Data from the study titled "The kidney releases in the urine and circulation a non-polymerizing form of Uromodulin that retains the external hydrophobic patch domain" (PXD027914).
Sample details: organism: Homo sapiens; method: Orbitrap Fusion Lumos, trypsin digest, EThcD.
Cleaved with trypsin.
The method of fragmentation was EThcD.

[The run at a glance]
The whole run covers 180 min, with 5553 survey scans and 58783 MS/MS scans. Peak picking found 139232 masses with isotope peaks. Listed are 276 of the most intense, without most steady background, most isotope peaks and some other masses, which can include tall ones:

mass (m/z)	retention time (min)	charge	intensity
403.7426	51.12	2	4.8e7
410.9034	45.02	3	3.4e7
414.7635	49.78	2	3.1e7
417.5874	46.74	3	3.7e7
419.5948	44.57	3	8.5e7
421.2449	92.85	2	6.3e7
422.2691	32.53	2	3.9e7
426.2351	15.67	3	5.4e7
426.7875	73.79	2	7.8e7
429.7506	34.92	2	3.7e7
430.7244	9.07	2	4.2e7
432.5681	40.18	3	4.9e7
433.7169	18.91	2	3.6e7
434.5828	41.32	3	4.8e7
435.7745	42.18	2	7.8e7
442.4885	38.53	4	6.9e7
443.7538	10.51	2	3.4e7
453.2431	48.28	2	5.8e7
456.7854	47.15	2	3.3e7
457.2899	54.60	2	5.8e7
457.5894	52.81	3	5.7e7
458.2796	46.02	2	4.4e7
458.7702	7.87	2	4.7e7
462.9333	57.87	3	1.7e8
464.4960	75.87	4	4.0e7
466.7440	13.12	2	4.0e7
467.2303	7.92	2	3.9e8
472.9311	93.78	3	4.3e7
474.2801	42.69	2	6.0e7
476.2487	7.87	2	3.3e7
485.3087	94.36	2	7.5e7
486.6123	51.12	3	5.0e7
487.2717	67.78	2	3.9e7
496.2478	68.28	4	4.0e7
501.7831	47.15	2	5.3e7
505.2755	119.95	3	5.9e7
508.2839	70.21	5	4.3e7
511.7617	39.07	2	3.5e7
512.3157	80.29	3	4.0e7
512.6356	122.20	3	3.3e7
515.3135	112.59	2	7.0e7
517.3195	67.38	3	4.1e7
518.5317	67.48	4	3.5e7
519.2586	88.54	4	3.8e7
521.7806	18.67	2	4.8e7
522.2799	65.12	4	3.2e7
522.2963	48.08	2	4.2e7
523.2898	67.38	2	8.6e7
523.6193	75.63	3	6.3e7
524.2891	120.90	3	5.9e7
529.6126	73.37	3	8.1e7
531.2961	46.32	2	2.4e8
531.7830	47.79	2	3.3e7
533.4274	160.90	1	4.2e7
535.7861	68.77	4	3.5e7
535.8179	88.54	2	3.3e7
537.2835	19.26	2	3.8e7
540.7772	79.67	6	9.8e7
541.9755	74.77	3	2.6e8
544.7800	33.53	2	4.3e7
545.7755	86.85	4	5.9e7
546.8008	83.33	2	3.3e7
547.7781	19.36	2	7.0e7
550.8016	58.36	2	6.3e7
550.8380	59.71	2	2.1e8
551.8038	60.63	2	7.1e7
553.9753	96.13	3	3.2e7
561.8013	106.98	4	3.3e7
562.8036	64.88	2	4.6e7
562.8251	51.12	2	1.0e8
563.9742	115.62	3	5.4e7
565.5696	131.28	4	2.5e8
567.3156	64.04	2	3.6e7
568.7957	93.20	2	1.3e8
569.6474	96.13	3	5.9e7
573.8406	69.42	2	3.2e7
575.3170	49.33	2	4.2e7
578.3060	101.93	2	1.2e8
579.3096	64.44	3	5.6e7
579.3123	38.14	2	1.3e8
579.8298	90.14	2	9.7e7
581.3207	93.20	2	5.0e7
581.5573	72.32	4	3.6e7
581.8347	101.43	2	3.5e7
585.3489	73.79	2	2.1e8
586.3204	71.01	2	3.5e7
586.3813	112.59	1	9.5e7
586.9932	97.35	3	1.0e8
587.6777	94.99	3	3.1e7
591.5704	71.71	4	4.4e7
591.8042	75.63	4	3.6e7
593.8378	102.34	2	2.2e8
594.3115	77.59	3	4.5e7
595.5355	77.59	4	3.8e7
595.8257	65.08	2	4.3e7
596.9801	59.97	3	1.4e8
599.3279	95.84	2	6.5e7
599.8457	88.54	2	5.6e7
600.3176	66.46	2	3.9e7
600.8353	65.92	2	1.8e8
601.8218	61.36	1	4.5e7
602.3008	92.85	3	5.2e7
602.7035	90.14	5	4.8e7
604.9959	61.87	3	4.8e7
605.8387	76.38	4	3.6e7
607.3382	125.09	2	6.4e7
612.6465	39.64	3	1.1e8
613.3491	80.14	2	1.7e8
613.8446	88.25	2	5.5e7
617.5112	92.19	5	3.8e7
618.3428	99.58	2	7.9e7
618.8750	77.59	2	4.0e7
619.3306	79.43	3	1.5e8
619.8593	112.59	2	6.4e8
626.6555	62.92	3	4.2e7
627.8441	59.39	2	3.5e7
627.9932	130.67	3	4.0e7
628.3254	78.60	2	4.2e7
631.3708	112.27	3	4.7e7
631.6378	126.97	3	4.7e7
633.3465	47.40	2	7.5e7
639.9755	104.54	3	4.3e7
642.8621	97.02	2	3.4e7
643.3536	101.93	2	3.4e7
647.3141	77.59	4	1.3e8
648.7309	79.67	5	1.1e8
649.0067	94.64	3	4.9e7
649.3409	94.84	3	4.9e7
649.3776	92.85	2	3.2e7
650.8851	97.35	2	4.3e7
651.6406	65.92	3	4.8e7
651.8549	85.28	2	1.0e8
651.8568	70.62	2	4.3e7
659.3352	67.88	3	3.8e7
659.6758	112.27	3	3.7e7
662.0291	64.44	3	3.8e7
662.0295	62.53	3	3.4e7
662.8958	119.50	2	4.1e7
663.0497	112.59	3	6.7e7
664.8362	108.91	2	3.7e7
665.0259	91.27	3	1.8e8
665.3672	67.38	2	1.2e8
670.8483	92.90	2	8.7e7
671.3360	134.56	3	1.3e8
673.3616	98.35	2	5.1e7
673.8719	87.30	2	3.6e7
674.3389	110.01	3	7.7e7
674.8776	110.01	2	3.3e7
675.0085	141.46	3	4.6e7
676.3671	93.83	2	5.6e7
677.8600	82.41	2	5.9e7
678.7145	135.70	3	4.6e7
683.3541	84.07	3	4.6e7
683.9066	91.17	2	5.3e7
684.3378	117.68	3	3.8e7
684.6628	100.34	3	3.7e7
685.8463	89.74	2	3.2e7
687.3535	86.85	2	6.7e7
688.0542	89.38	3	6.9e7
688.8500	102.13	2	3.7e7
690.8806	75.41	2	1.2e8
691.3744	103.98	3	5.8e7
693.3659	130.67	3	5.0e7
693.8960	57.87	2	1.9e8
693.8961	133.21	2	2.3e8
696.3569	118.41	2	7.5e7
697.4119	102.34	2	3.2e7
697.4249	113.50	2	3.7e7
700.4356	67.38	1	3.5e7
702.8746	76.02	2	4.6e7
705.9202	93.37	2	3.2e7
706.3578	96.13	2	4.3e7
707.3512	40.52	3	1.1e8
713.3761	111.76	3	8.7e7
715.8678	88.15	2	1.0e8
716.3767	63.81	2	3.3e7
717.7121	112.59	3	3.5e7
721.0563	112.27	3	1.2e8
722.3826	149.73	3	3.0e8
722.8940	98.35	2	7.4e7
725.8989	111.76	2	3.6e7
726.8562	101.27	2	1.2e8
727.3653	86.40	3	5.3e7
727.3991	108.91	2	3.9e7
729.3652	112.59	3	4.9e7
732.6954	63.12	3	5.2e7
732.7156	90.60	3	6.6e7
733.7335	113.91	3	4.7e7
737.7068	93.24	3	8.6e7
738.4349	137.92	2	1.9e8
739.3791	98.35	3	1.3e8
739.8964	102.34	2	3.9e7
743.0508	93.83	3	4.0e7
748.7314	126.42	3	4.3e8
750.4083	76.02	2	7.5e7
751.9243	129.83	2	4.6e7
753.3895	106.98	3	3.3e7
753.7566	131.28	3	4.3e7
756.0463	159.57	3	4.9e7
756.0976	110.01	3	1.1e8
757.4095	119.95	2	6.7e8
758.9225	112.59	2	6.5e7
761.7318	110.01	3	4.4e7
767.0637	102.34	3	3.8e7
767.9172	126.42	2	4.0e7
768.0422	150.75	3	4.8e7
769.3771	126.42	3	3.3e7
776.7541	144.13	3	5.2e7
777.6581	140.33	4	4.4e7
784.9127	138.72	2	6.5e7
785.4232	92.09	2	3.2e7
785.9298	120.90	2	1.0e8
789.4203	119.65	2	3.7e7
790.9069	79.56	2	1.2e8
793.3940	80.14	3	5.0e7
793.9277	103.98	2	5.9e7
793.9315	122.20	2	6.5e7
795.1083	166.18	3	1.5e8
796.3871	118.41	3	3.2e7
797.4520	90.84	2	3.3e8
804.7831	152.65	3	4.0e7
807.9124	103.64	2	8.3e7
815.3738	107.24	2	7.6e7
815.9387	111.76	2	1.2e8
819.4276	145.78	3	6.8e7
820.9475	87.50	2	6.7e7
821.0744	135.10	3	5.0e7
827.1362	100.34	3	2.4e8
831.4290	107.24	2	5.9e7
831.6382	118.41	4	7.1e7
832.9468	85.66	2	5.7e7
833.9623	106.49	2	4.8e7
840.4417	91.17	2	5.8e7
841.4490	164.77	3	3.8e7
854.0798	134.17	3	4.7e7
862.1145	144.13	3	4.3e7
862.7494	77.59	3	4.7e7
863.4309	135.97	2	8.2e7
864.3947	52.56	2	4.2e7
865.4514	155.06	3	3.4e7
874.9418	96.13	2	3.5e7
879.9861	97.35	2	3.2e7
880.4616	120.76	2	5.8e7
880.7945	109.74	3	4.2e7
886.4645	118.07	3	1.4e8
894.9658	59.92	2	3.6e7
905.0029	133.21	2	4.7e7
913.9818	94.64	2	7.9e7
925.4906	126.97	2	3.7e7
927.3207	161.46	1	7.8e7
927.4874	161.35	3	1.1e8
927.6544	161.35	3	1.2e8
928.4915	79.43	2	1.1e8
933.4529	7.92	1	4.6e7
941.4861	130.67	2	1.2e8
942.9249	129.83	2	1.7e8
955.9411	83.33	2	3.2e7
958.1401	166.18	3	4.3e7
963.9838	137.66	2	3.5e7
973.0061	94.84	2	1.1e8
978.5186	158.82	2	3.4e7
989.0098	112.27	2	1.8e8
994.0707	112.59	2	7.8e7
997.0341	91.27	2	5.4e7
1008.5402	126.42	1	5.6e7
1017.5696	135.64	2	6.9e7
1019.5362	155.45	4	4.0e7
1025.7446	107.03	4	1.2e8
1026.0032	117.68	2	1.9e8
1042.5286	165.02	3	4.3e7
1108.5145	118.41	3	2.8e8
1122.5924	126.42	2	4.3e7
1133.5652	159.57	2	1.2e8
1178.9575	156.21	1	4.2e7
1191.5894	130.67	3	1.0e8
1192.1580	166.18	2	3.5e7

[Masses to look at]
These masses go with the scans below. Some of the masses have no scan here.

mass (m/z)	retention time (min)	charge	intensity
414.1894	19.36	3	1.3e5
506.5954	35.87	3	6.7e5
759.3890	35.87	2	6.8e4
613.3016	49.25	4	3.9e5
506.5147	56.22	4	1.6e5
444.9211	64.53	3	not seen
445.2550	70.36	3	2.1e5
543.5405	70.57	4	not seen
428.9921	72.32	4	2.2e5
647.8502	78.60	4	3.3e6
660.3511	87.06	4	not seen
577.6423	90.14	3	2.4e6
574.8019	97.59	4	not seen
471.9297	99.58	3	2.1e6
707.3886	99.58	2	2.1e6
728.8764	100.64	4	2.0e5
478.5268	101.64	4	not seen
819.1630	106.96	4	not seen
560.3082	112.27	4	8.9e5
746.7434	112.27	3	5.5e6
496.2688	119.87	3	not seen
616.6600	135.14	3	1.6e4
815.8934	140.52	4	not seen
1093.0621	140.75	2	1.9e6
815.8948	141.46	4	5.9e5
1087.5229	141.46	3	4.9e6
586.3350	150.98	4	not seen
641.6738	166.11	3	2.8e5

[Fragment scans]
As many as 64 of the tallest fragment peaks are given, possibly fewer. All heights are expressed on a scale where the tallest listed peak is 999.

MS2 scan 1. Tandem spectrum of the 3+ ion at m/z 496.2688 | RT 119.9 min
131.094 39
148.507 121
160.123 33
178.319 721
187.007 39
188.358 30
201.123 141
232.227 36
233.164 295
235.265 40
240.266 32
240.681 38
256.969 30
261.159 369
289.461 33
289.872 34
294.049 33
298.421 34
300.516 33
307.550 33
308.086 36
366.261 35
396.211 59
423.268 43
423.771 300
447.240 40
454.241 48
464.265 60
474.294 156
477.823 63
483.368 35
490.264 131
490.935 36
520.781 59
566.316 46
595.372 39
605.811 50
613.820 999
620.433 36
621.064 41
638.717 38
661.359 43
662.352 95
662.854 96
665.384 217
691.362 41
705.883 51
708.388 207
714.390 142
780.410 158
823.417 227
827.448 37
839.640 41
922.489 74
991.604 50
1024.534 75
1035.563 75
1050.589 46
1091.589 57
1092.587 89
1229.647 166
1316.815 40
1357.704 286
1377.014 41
Call: FIWMLDVIGHQK - high, 99%
Matched peaks: 131.094 z1, 233.164 a2, 261.159 b2, 396.211 z3, 447.240 b3, 454.241 z4+H, 464.265 c3, 490.264 parent-H2O(3+), 520.781 y9(2+), 566.316 z5, 605.811 z10(2+), 613.820 y10(2+), 661.359 y11-H2O(2+), 662.352 z11(2+), 662.854 z11(2+) isotope, 665.384 z6, 691.362 b5, 708.388 c5, 780.410 z7, 823.417 c6, 922.489 c7, 1024.534 z9, 1035.563 c8, 1092.587 c9, 1229.647 c10, 1357.704 c11

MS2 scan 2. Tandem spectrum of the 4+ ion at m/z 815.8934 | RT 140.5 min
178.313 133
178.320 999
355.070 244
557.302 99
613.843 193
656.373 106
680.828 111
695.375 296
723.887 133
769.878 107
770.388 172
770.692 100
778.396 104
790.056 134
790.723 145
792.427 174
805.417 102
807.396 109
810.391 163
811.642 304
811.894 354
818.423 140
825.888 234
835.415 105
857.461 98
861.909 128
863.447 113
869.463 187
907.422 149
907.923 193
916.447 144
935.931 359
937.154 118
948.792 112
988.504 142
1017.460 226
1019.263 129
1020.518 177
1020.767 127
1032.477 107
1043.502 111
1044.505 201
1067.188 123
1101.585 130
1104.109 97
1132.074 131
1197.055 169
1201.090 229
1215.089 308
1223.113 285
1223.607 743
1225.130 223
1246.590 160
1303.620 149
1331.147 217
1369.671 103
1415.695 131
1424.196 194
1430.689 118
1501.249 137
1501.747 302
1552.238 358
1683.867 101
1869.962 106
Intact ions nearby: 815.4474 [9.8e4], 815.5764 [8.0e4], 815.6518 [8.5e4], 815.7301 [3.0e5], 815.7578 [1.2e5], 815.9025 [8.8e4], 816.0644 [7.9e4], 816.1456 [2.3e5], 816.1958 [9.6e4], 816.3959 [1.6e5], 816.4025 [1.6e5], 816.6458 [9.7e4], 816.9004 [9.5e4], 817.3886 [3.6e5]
Call: YPHLANGVEVTEEVFESPANIAFEQAENR - fairly high, 90%
Matched peaks: 769.878 b14(2+), 770.388 c7, 778.396 c14(2+), 811.642 parent-NH3(4+), 811.894 parent-NH3(4+) isotope, 835.415 b8-NH3, 861.909 y15(2+), 869.463 c8, 916.447 c16(2+), 1032.477 z18(2+), 1197.055 z21(2+), 1246.590 z11, 1331.147 c24(2+), 1430.689 z13, 1552.238 c28(2+)

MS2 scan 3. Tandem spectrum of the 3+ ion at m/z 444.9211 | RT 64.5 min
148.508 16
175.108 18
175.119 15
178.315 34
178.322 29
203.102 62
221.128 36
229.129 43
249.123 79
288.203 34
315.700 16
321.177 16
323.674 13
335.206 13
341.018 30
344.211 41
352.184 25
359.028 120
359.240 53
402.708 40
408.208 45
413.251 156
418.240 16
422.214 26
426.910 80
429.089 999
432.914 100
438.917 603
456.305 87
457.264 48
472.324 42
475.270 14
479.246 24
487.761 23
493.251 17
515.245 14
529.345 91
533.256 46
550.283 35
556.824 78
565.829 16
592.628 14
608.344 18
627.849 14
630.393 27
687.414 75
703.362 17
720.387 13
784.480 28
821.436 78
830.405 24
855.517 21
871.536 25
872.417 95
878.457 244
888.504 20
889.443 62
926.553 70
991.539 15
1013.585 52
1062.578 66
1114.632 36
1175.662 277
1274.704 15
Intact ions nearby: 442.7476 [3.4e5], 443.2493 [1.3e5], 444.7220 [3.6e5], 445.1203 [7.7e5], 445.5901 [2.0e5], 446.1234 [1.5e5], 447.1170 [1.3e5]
Call: TTTSAAIGTGLALR - high, 99%
Matched peaks: 175.108 a2, 175.119 y1, 203.102 b2, 288.203 y2, 315.700 y6(2+), 321.177 c3, 335.206 y7-H2O(2+), 344.211 y7(2+), 359.240 y3, 408.208 c4, 438.917 parent-H2O(3+), 456.305 z4, 472.324 y4, 479.246 c5, 515.245 b6-H2O, 529.345 y5, 533.256 b6, 550.283 c6, 556.824 y12-H2O(2+), 565.829 y12(2+), 608.344 z13(2+), 630.393 y6, 687.414 y7, 703.362 b8, 720.387 c8, 784.480 z8, 821.436 c9, 855.517 z9, 871.536 y9, 878.457 c10, 926.553 z10, 991.539 c11, 1013.585 z11, 1062.578 c12, 1114.632 z12, 1175.662 c13

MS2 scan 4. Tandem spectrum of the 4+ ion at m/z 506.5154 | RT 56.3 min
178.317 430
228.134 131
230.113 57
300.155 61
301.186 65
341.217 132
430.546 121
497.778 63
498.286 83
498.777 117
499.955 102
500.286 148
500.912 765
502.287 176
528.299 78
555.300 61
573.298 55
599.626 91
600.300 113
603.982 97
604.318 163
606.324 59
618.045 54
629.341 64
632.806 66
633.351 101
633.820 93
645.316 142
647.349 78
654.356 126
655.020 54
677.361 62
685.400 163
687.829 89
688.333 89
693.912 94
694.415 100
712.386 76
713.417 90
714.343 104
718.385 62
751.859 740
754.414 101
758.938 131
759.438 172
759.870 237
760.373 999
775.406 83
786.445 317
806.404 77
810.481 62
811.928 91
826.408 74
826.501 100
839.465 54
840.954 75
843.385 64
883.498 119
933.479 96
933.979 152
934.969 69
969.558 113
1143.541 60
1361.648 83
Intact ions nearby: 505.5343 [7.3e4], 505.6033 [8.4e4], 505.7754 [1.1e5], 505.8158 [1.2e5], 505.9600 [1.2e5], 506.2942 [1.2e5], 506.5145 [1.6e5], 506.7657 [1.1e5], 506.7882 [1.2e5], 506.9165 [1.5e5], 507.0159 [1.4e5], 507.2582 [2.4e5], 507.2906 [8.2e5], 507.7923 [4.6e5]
Call: LIEEDGGKIHRLEDWGR - fairly high, 90%
Matched peaks: 502.287 c4, 555.300 c10(2+), 599.626 y15(3+), 633.351 c11(2+), 647.349 z10(2+), 712.386 y12(2+), 754.414 c13(2+), 811.928 c14(2+), 826.408 z14(2+), 933.479 c16(2+), 933.979 c16(2+) isotope
Another precursor seems to contribute: GELAEVLGPK (2+, m/z 506.79): 300.155 b3, 301.186 y3, 713.417 y7, 826.501 y8

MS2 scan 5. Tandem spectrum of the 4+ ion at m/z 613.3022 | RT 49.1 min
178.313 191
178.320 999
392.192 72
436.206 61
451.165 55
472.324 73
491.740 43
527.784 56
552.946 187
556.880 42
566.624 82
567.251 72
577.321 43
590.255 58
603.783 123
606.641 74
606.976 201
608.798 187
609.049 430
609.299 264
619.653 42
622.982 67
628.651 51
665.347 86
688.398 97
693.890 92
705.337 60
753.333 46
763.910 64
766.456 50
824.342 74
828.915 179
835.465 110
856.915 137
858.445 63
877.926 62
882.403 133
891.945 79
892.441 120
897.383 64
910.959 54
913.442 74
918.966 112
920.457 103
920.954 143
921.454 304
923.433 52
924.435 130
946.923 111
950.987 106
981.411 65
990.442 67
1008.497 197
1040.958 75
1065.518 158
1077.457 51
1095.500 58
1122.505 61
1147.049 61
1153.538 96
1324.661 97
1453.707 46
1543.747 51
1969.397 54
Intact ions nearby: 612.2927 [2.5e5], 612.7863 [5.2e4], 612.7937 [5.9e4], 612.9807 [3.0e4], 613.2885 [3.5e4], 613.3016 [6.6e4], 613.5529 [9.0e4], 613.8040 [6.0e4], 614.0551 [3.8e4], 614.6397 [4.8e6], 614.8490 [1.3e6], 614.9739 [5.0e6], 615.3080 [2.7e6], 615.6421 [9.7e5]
Call: KKPTREFSGHVSAGAGSWDNYR - fairly high, 90%
Matched peaks: 436.206 z3, 472.324 c4, 566.624 b17(3+), 567.251 y4, 608.798 parent-H2O(4+), 609.049 parent-NH3(4+), 609.299 parent-NH3(4+) isotope, 628.651 b18(3+), 753.333 y5, 824.342 z6, 897.383 y7, 950.987 c18(2+), 990.442 z18(2+), 1008.497 c19(2+), 1040.958 z19(2+), 1065.518 c20(2+), 1147.049 c21(2+), 1153.538 z21(2+)

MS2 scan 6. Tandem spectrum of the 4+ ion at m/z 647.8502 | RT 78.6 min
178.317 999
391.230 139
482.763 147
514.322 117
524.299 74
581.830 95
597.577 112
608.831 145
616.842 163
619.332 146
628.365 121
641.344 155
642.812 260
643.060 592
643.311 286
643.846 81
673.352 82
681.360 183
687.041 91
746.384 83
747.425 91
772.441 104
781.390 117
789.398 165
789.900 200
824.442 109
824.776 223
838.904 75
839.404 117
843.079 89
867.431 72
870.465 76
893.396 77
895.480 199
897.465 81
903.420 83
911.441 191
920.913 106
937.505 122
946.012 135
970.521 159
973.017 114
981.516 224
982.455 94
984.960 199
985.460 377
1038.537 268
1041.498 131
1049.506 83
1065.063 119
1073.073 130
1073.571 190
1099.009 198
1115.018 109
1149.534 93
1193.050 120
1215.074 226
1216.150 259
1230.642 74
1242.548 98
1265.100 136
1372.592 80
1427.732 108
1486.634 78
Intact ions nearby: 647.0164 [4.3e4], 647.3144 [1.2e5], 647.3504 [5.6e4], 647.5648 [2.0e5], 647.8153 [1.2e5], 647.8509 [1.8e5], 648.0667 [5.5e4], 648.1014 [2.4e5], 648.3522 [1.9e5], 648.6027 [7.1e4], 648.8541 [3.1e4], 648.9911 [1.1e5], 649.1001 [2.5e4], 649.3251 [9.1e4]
Call: TTLQSPAGPSIDELVVAHQNNLKR - fairly high, 90%
Matched peaks: 482.763 z8(2+), 514.322 z4, 581.830 z10(2+), 628.365 z5, 772.441 y6, 824.442 z23(3+), 824.776 z23(3+) isotope, 870.465 c9, 937.505 z17(2+), 981.516 c19(2+), 1038.537 c20(2+), 1065.063 z20(2+), 1073.073 y20(2+), 1073.571 y20(2+) isotope, 1216.150 c23(2+), 1427.732 c14

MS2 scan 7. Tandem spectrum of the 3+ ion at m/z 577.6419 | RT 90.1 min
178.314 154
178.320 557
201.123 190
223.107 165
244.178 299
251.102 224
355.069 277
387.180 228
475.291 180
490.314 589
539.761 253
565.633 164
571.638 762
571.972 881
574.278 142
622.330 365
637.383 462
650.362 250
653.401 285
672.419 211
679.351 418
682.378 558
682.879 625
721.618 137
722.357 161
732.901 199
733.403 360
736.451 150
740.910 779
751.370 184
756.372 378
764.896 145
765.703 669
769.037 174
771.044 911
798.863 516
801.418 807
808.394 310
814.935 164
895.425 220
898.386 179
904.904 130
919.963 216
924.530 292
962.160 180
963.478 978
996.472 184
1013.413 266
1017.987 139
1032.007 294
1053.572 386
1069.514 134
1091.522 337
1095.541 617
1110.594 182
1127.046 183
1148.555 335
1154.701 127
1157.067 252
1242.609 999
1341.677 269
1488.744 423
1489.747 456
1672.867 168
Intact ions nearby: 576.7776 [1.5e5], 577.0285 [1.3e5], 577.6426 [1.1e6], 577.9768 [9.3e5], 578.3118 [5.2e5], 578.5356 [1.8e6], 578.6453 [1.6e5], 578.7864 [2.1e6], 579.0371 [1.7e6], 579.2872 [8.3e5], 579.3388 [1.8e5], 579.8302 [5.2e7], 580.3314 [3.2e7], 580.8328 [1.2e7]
Call: SYTRPGESTVFVFLK - high, 99%
Matched peaks: 201.123 int(TV), 223.107 a2, 244.178 z2, 251.102 b2, 387.180 b7-H2O(2+), 490.314 z4, 539.761 b10(2+), 571.638 parent-H2O(3+), 571.972 parent-H2O(3+) isotope, 622.330 c5, 637.383 z5, 653.401 y5, 679.351 c6, 682.378 z12(2+), 682.879 z12(2+) isotope, 732.901 z13(2+), 736.451 z6, 740.910 y13(2+), 801.418 c14(2+), 808.394 c7, 895.425 c8, 924.530 z8, 996.472 c9, 1053.572 z9, 1095.541 c10, 1110.594 z10, 1242.609 c11, 1341.677 c12, 1488.744 c13, 1489.747 c13 isotope

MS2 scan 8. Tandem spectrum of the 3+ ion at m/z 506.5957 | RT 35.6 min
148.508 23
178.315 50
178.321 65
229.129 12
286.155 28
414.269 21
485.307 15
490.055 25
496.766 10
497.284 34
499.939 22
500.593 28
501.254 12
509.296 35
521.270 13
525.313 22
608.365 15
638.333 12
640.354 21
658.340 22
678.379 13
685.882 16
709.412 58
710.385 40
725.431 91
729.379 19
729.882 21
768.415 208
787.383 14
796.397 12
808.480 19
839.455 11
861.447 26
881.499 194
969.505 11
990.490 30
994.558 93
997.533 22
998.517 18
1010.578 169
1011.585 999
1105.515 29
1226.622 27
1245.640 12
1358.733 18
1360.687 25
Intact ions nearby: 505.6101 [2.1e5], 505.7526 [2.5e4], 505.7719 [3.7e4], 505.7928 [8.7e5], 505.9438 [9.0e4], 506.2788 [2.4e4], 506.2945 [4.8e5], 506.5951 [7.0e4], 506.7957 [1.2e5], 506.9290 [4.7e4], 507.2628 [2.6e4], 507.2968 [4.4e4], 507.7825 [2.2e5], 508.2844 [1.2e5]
Call: QFDLKPDEDRVR - fairly high, 90%
Matched peaks: 414.269 z3, 500.593 parent-H2O(3+), 521.270 c4, 658.340 z5, 861.447 c7, 990.490 c8, 998.517 z8, 1105.515 c9, 1226.622 z10, 1360.687 c11

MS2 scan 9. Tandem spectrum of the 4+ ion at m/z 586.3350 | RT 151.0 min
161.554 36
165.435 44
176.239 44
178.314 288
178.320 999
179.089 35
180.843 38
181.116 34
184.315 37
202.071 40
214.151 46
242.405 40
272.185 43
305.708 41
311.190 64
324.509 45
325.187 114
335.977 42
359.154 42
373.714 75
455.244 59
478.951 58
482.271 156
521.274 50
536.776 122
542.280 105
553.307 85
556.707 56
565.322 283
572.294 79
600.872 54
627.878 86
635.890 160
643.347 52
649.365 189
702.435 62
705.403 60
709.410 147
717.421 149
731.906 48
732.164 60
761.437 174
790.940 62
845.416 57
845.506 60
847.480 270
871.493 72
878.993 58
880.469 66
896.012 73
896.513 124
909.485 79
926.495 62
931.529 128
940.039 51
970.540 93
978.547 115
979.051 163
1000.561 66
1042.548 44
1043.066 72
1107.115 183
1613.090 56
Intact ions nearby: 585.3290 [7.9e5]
Call: DLVHAIPYYAIQAGLLTVEKK - high, 99%
Matched peaks: 325.187 b6(2+), 373.714 b7(2+), 455.244 b8(2+), 482.271 c4, 536.776 b9(2+), 553.307 c5, 565.322 y15(3+), 572.294 b10(2+), 627.878 z12(2+), 635.890 y12(2+), 649.365 b6, 702.435 z6+H, 705.403 y19(3+), 709.410 z13(2+), 717.421 y13(2+), 790.940 z14(2+), 847.480 y15(2+), 896.012 z16(2+), 896.513 z16(2+) isotope, 909.485 b8, 931.529 z17(2+), 978.547 c18(2+), 979.051 c18(2+) isotope, 1043.066 c19(2+), 1107.115 c20(2+)

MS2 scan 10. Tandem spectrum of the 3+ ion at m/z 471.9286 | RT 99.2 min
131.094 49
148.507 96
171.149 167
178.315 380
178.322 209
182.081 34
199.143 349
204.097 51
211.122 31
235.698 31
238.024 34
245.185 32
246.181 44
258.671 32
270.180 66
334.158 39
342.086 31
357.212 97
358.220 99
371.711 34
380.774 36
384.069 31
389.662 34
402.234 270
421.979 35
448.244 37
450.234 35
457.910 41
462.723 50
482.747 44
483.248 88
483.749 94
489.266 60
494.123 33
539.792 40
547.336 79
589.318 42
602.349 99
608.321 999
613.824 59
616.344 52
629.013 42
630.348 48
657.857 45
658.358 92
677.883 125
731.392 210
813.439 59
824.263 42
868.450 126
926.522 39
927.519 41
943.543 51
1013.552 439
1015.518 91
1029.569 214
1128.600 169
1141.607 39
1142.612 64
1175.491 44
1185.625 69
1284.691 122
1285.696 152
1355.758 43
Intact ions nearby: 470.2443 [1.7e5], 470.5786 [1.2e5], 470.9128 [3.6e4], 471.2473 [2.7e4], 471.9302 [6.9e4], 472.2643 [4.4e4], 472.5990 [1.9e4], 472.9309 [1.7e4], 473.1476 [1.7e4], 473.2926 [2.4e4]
Call: VVADSLEHFLGVK - high, 99%
Matched peaks: 131.094 z1, 171.149 a2, 199.143 b2, 246.181 y2, 270.180 b3, 402.234 c4, 489.266 c5, 547.336 z5, 602.349 c6, 608.321 y11(2+), 657.857 y12(2+), 731.392 c7, 813.439 z7, 868.450 c8, 926.522 z8, 927.519 z8 isotope, 1013.552 z9, 1015.518 c9, 1029.569 y9, 1128.600 c10, 1185.625 c11, 1284.691 c12, 1285.696 c12 isotope

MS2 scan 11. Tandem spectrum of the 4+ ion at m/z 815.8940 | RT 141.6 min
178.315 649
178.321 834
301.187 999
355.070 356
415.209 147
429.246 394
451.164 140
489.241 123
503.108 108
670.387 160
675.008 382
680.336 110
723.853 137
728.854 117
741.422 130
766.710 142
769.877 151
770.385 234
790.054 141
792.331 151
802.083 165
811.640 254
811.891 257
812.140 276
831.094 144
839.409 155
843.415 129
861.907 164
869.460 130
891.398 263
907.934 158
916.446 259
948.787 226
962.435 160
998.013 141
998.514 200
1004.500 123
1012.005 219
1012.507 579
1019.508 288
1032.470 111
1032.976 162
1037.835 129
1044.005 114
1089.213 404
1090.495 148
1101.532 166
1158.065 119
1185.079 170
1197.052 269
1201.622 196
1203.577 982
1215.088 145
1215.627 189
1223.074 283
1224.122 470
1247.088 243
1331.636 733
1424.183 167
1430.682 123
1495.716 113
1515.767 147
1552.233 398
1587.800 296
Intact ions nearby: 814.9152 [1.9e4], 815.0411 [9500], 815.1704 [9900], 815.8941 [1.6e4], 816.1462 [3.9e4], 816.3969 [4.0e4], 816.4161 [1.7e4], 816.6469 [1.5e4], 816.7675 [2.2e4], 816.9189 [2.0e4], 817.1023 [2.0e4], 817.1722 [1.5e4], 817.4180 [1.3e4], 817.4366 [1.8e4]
The same precursor as scan 2. Recurring here: scan 2's c7, c8, c16(2+), c28(2+), y15(2+), z13, z18(2+) and z21(2+).
Call: YPHLANGVEVTEEVFESPANIAFEQAENR - fairly high, 90%
Matched peaks: 415.209 c3, 489.241 y4, 680.336 y12(2+), 723.853 y13(2+), 728.854 c13(2+), 769.877 b14(2+), 770.385 c7, 811.640 parent-NH3(4+), 811.891 parent-NH3(4+) isotope, 812.140 parent-NH3(4+) 2nd isotope, 843.415 b15(2+), 861.907 y15(2+), 869.460 c8, 907.934 b16(2+), 916.446 c16(2+), 998.514 c9, 1032.470 z18(2+), 1032.976 z18(2+) isotope, 1044.005 c19(2+), 1197.052 z21(2+), 1424.183 z26(2+), 1430.682 z13, 1552.233 c28(2+)

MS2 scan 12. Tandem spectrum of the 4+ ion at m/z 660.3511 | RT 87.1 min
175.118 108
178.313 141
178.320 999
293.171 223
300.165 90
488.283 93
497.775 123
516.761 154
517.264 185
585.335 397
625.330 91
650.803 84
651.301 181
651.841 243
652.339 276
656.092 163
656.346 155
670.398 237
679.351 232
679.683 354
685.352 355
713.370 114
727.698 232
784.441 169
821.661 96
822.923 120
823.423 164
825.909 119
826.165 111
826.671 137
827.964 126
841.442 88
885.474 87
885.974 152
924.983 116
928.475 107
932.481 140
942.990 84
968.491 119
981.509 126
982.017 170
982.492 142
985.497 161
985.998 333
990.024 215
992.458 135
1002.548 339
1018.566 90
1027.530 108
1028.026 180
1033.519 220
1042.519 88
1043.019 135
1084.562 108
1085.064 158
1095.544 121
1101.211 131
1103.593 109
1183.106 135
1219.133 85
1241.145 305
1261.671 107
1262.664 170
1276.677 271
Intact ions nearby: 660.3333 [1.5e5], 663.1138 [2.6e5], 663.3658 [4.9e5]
Call: TRLPANNQVIC(cam)TLRDDSVPELAR - high, 99%
Matched peaks: 175.118 y1, 293.171 y5(2+), 488.283 y4, 497.775 b9(2+), 585.335 y5, 625.330 b11-H2O(2+), 656.092 parent-NH3(4+), 656.346 parent-NH3(4+) isotope, 670.398 c6, 685.352 b18(3+), 784.441 c7, 822.923 y14(2+), 823.423 y14(2+) isotope, 827.964 c14(2+), 885.474 c15(2+), 885.974 c15(2+) isotope, 928.475 z16(2+), 942.990 c16(2+), 985.497 z17(2+), 985.998 z17(2+) isotope, 1027.530 b18(2+), 1028.026 b18(2+) isotope, 1042.519 z18(2+), 1043.019 z18(2+) isotope, 1084.562 c19(2+), 1085.064 c19(2+) isotope, 1183.106 z21(2+), 1241.145 c22(2+)

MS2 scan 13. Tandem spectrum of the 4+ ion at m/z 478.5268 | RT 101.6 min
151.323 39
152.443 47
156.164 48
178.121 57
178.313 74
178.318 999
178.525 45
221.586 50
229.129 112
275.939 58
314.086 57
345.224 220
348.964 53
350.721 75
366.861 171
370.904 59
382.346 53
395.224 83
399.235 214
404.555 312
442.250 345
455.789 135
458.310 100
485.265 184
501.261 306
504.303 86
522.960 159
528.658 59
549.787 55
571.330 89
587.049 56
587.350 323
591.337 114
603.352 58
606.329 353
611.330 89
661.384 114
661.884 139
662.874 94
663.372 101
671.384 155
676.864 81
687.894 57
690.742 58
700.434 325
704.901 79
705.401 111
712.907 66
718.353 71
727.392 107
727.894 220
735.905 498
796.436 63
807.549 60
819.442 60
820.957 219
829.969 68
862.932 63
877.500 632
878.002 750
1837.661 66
Call: HVLHSLDAQPLLELGLR - high, 99%
Matched peaks: 345.224 y3, 350.721 y6(2+), 366.861 b10(3+), 404.555 b11(3+), 442.250 b12(3+), 455.789 y8(2+), 458.310 y4, 485.265 b13(3+), 501.261 b9(2+), 504.303 c4, 522.960 b14(3+), 549.787 b10(2+), 571.330 z5, 587.350 y5, 591.337 c5, 606.329 b11(2+), 661.384 z12(2+), 661.884 z12(2+) isotope, 662.874 b12(2+), 663.372 b12(2+) isotope, 671.384 c12(2+), 700.434 y6, 704.901 z13(2+), 705.401 z13(2+) isotope, 712.907 y13(2+), 727.392 b13(2+), 735.905 c13(2+), 819.442 c7, 820.957 c15(2+), 829.969 z15(2+), 877.500 c16(2+), 878.002 c16(2+) isotope

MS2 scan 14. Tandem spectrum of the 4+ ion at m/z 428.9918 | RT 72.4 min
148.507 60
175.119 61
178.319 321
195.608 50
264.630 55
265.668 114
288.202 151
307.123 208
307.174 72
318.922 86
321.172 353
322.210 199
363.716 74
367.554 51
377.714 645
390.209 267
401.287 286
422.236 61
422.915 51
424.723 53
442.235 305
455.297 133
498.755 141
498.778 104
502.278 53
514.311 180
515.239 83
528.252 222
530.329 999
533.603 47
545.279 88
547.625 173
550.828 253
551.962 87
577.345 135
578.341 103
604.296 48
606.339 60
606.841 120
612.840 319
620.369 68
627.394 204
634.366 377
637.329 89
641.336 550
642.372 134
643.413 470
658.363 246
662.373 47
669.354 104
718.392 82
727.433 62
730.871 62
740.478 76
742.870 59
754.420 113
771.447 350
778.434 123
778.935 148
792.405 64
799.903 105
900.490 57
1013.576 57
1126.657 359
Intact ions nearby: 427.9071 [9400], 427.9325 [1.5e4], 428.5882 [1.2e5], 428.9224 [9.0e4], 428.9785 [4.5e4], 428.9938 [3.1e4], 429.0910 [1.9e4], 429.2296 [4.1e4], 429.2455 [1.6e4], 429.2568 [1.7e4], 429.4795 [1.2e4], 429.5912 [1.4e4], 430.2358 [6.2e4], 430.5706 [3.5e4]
Call: HLYALADKLGAAVGASR - low, 45%; else AMGGIQVIADGGLELLR - very low, 20%; else other - very low, 35%
Matched peaks, taking the likeliest candidate: 175.119 y1, 195.608 y4(2+), 307.174 y7-H2O(2+), 390.209 y4, 502.278 c4, 606.339 y13-NH3(2+), 606.841 z13(2+), 612.840 b12(2+), 662.373 b13(2+), 778.434 c16(2+), 778.935 c16(2+) isotope

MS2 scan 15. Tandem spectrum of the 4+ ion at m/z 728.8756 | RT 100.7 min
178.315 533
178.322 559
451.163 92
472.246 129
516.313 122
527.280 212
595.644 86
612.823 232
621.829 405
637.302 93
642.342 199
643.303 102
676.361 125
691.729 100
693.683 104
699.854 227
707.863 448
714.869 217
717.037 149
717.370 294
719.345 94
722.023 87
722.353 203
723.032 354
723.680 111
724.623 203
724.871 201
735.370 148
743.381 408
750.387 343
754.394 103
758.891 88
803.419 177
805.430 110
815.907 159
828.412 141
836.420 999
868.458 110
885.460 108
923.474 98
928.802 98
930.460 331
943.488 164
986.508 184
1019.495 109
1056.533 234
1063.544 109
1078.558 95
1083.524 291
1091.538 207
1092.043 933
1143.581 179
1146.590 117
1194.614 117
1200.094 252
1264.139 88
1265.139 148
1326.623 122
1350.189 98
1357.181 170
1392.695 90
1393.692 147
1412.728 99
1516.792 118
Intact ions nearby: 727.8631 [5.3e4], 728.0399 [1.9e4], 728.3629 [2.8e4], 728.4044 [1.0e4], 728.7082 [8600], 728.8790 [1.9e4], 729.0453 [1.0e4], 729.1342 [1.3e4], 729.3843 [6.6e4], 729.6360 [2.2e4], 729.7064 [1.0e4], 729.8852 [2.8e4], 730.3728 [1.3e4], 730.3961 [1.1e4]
Call: EAGVKEGTEINLWAMPVQRPYNPNAK - very low, 35%; else other - medium, 65%
Matched peaks: 472.246 z8(2+), 595.644 y15(3+), 642.342 y11(2+), 699.854 z12(2+), 707.863 y12(2+), 735.370 z13(2+), 743.381 y13(2+), 828.412 z14(2+), 836.420 y14(2+), 943.488 z8

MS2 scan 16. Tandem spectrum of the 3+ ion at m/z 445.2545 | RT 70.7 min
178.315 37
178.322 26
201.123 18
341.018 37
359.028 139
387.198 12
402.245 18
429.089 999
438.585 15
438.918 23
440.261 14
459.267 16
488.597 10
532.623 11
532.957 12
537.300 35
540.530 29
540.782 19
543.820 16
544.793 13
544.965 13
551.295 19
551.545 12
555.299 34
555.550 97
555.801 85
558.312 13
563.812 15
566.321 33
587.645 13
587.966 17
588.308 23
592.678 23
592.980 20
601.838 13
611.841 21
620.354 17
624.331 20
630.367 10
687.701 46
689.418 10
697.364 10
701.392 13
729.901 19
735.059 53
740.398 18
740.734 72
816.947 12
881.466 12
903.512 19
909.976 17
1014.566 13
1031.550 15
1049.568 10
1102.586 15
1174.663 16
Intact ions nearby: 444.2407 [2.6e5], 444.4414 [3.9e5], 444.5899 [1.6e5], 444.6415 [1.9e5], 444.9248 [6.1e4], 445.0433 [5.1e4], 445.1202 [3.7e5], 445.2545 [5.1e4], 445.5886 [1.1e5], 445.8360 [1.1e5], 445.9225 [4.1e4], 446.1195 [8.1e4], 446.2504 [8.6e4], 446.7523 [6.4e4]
Call: FLGAALDLTERK - fairly high, 90%
Matched peaks: 537.300 y10(2+), 630.367 z5, 1031.550 b10

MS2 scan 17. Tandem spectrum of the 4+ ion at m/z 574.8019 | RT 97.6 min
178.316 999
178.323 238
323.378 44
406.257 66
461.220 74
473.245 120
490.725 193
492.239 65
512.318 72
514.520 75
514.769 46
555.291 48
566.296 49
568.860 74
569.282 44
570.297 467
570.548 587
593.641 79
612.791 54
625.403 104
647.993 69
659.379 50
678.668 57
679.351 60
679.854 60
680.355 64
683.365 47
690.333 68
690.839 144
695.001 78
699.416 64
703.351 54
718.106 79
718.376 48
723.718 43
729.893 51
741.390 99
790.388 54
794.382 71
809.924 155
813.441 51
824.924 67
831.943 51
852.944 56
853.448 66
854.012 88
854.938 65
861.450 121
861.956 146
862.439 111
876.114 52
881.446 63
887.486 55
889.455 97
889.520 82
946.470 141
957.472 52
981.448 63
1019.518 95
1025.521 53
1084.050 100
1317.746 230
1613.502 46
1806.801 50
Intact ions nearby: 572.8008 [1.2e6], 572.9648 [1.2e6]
Call: ELLYNVALRVEEGDSADKFK - high, 99%
Matched peaks: 406.257 z3, 490.725 z9(2+), 555.291 y15(3+), 570.297 parent-H2O(4+), 570.548 parent-NH3(4+), 612.791 y11(2+), 659.379 c11(2+), 679.351 z6, 680.355 z6+H, 690.839 y12(2+), 794.382 z7, 809.924 c14(2+), 881.446 z16(2+), 889.455 y16(2+), 946.470 c17(2+), 981.448 z9+H, 1019.518 z18(2+), 1084.050 c19(2+), 1317.746 c11

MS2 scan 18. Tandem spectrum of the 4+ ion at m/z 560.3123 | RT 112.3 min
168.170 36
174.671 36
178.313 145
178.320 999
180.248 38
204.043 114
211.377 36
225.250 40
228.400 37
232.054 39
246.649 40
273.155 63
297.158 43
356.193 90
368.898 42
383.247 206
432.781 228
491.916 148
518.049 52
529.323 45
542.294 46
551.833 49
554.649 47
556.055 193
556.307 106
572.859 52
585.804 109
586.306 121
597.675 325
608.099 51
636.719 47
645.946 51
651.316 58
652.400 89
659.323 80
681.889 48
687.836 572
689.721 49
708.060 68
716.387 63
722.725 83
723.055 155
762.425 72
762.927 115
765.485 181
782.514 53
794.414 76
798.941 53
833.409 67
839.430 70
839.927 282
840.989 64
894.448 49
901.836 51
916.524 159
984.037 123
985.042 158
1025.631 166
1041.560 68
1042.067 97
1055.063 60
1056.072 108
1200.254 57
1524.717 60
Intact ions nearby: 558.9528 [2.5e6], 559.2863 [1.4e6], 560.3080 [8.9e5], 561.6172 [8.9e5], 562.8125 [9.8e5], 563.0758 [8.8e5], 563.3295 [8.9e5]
Call: TPGLAVILVGSDPASQVYVSHK - fairly high, 90%
Matched peaks: 273.155 c3, 356.193 z3+H, 491.916 y14(3+), 556.055 parent-NH3(4+), 556.307 parent-NH3(4+) isotope, 651.316 z12(2+), 652.400 b7, 659.323 y12(2+), 687.836 y13(2+), 716.387 z6, 765.485 b8, 782.514 c8, 984.037 z19(2+), 1025.631 c11, 1055.063 c21(2+)

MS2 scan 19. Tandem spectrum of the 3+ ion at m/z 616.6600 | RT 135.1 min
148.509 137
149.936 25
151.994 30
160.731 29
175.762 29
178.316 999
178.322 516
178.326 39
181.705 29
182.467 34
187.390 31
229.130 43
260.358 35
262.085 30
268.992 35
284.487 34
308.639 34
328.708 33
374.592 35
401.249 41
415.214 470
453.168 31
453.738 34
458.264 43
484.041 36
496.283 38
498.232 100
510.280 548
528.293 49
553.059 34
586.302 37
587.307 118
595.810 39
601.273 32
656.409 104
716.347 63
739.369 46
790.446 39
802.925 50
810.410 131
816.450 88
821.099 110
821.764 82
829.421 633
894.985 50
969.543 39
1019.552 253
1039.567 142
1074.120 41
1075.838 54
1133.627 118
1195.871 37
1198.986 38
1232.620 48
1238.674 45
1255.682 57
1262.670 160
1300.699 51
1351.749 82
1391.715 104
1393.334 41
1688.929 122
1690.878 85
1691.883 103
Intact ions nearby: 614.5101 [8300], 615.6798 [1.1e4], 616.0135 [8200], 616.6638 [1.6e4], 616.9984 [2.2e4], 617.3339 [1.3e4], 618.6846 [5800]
Call: LDDHLQALIPEEWLR - high, 99%
Matched peaks: 229.130 y3-NH3(2+), 415.214 y6(2+), 453.738 b8(2+), 458.264 z3, 498.232 c4, 510.280 b9(2+), 528.293 y8(2+), 586.302 y4-NH3, 587.307 z4, 716.347 z5, 739.369 c6, 810.410 c7, 829.421 y6, 1019.552 b9, 1039.567 z8, 1133.627 c10, 1238.674 z10, 1262.670 c11, 1351.749 z11, 1391.715 c12, 1690.878 c14, 1691.883 c14 isotope

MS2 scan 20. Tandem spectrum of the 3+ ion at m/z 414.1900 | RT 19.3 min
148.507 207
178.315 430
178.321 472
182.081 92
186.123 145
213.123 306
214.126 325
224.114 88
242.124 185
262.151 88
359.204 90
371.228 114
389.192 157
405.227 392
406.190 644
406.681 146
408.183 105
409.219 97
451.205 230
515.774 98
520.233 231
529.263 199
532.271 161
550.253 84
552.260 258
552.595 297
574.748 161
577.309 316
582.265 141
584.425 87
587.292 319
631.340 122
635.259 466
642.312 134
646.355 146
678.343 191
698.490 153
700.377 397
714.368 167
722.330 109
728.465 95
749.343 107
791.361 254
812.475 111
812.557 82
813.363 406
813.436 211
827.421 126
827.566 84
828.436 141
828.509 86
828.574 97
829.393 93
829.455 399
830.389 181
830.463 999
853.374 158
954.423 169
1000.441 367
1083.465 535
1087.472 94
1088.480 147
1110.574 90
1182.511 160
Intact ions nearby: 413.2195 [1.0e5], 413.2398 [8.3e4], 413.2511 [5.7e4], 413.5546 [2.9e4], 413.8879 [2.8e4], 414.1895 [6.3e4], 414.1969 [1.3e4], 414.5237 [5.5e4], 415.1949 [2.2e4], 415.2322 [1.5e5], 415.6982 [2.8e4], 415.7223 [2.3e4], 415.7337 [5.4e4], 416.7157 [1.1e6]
Call: HSFMDRYER - high, 99%
Matched peaks: 242.124 c2, 389.192 c3, 408.183 parent-H2O(3+), 451.205 z3, 520.233 c4, 635.259 c5, 722.330 z5, 791.361 c6, 853.374 z6, 954.423 c7, 1000.441 z7, 1083.465 c8, 1087.472 z8, 1088.480 z8+H

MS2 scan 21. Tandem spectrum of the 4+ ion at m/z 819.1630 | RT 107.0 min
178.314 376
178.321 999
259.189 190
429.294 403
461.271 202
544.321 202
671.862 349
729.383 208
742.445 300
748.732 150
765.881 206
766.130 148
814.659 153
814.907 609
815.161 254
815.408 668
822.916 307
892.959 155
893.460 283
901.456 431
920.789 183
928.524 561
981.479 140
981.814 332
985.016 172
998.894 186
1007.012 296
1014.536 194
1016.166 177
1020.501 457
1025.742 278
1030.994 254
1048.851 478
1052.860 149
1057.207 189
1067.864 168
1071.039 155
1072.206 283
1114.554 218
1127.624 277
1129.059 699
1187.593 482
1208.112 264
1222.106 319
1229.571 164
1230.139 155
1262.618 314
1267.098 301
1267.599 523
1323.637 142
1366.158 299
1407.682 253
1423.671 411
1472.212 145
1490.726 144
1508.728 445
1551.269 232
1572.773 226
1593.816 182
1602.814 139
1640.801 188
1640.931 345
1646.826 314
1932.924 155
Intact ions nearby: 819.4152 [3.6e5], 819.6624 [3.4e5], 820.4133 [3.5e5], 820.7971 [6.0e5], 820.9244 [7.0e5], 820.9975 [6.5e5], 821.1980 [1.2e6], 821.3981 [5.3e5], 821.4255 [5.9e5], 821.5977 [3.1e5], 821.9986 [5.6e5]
Call: TITQAPIWC(cam)SSDLRDGNQSLIEPMDAVKK - high, 99%
Matched peaks: 259.189 z2, 429.294 z4, 461.271 c4, 544.321 z5, 671.862 z12(2+), 742.445 c7, 814.659 parent-H2O(4+), 814.907 z15(2+), 815.408 b14(2+), 822.916 y15(2+), 892.959 z16(2+), 893.460 z16(2+) isotope, 901.456 z8, 928.524 c8, 981.479 z26(3+), 981.814 z26(3+) isotope, 1007.012 z18(2+), 1014.536 z9, 1020.501 y27(3+), 1030.994 c18(2+), 1048.851 c28(3+), 1052.860 z28(3+), 1127.624 z10, 1187.593 c21(2+), 1262.618 c11, 1267.098 z22(2+), 1267.599 z22(2+) isotope, 1323.637 z23(2+), 1366.158 c24(2+), 1407.682 z25(2+), 1423.671 c25(2+), 1490.726 c13, 1508.728 c27(2+), 1572.773 c28(2+), 1646.826 c14, 1932.924 c17

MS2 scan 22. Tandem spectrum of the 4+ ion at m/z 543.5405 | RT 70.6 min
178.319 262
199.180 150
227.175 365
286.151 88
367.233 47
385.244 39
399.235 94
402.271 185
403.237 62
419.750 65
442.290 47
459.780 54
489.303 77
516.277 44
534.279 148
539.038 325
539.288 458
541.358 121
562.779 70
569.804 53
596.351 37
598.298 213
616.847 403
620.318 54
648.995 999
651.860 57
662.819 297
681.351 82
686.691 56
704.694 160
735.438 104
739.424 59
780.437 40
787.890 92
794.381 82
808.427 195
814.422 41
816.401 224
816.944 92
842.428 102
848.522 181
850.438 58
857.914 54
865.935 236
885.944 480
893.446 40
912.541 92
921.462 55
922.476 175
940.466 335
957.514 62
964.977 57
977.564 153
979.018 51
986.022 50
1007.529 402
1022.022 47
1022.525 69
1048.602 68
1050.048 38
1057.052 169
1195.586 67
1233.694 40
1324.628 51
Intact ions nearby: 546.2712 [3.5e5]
Call: LLSASGHPC(cam)SPAELHGVLLGR - high, 99%
Matched peaks: 199.180 a2, 227.175 b2, 367.233 b4-H2O, 385.244 b4, 402.271 c4, 442.290 z4, 489.303 c5, 539.038 parent-H2O(4+), 539.288 parent-NH3(4+), 541.358 z5, 562.779 c11(2+), 598.298 c12(2+), 616.847 z12(2+), 648.995 y19(3+), 662.819 c13(2+), 681.351 z20(3+), 686.691 y20(3+), 735.438 z7, 780.437 c8, 787.890 c15(2+), 816.401 c16(2+), 842.428 z16(2+), 848.522 z8, 850.438 y16(2+), 865.935 c17(2+), 885.944 z17(2+), 921.462 z18(2+), 922.476 c18(2+), 940.466 c9, 964.977 z19(2+), 977.564 z9, 979.018 c19(2+), 1007.529 c20(2+), 1048.602 z10, 1195.586 c12, 1233.694 z12+H, 1324.628 c13

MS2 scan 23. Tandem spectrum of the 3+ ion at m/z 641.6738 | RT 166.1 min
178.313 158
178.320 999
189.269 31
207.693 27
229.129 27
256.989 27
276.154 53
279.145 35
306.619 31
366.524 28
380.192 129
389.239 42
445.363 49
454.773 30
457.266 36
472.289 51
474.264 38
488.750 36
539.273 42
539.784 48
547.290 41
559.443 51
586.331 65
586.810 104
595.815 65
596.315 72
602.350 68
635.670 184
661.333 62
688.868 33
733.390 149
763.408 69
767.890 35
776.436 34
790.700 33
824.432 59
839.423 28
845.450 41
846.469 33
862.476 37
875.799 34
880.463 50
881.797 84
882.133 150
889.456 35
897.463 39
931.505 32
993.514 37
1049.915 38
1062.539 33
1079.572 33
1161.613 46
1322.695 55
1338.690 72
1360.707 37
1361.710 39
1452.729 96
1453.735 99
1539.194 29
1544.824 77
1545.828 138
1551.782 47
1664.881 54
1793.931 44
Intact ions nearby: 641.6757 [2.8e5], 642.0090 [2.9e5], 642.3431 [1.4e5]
Call: FNTAIAQVMTLMNVLEK - high, 99%
Matched peaks: 276.154 y2, 279.145 c2, 380.192 c3, 389.239 y3, 472.289 z4, 474.264 y8(2+), 539.784 y9(2+), 547.290 b5, 586.331 z5, 602.350 y5, 635.670 parent-H2O(3+), 688.868 y12(2+), 733.390 y6, 763.408 c7, 845.450 b8, 846.469 y7, 862.476 c8, 880.463 z16(2+), 931.505 z8, 993.514 c9, 1062.539 z9, 1161.613 z10, 1338.690 c12, 1360.707 z12, 1361.710 z12+H, 1452.729 c13, 1453.735 c13 isotope, 1544.824 z14, 1545.828 z14+H, 1664.881 c15, 1793.931 c16

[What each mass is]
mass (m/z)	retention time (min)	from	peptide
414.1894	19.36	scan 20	HSFMDRYER
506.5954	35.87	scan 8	QFDLKPDEDRVR
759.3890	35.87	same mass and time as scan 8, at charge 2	QFDLKPDEDRVR
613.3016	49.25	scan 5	KKPTREFSGHVSAGAGSWDNYR
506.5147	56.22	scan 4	LIEEDGGKIHRLEDWGR
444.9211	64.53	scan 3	TTTSAAIGTGLALR
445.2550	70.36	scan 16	FLGAALDLTERK
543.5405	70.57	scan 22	LLSASGHPC(cam)SPAELHGVLLGR
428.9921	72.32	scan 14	HLYALADKLGAAVGASR (only a guess)
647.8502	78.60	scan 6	TTLQSPAGPSIDELVVAHQNNLKR
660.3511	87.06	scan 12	TRLPANNQVIC(cam)TLRDDSVPELAR
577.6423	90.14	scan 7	SYTRPGESTVFVFLK
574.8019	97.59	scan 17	ELLYNVALRVEEGDSADKFK
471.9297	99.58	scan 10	VVADSLEHFLGVK
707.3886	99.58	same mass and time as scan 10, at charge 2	VVADSLEHFLGVK
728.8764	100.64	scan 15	EAGVKEGTEINLWAMPVQRPYNPNAK (only a guess)
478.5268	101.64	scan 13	HVLHSLDAQPLLELGLR
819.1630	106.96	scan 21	TITQAPIWC(cam)SSDLRDGNQSLIEPMDAVKK
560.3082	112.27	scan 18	TPGLAVILVGSDPASQVYVSHK
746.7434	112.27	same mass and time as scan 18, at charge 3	TPGLAVILVGSDPASQVYVSHK
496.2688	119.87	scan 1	FIWMLDVIGHQK
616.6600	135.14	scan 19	LDDHLQALIPEEWLR
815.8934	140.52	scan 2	YPHLANGVEVTEEVFESPANIAFEQAENR
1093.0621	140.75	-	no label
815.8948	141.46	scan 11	YPHLANGVEVTEEVFESPANIAFEQAENR
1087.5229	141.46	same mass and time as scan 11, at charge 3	YPHLANGVEVTEEVFESPANIAFEQAENR
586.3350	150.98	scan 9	DLVHAIPYYAIQAGLLTVEKK
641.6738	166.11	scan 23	FNTAIAQVMTLMNVLEK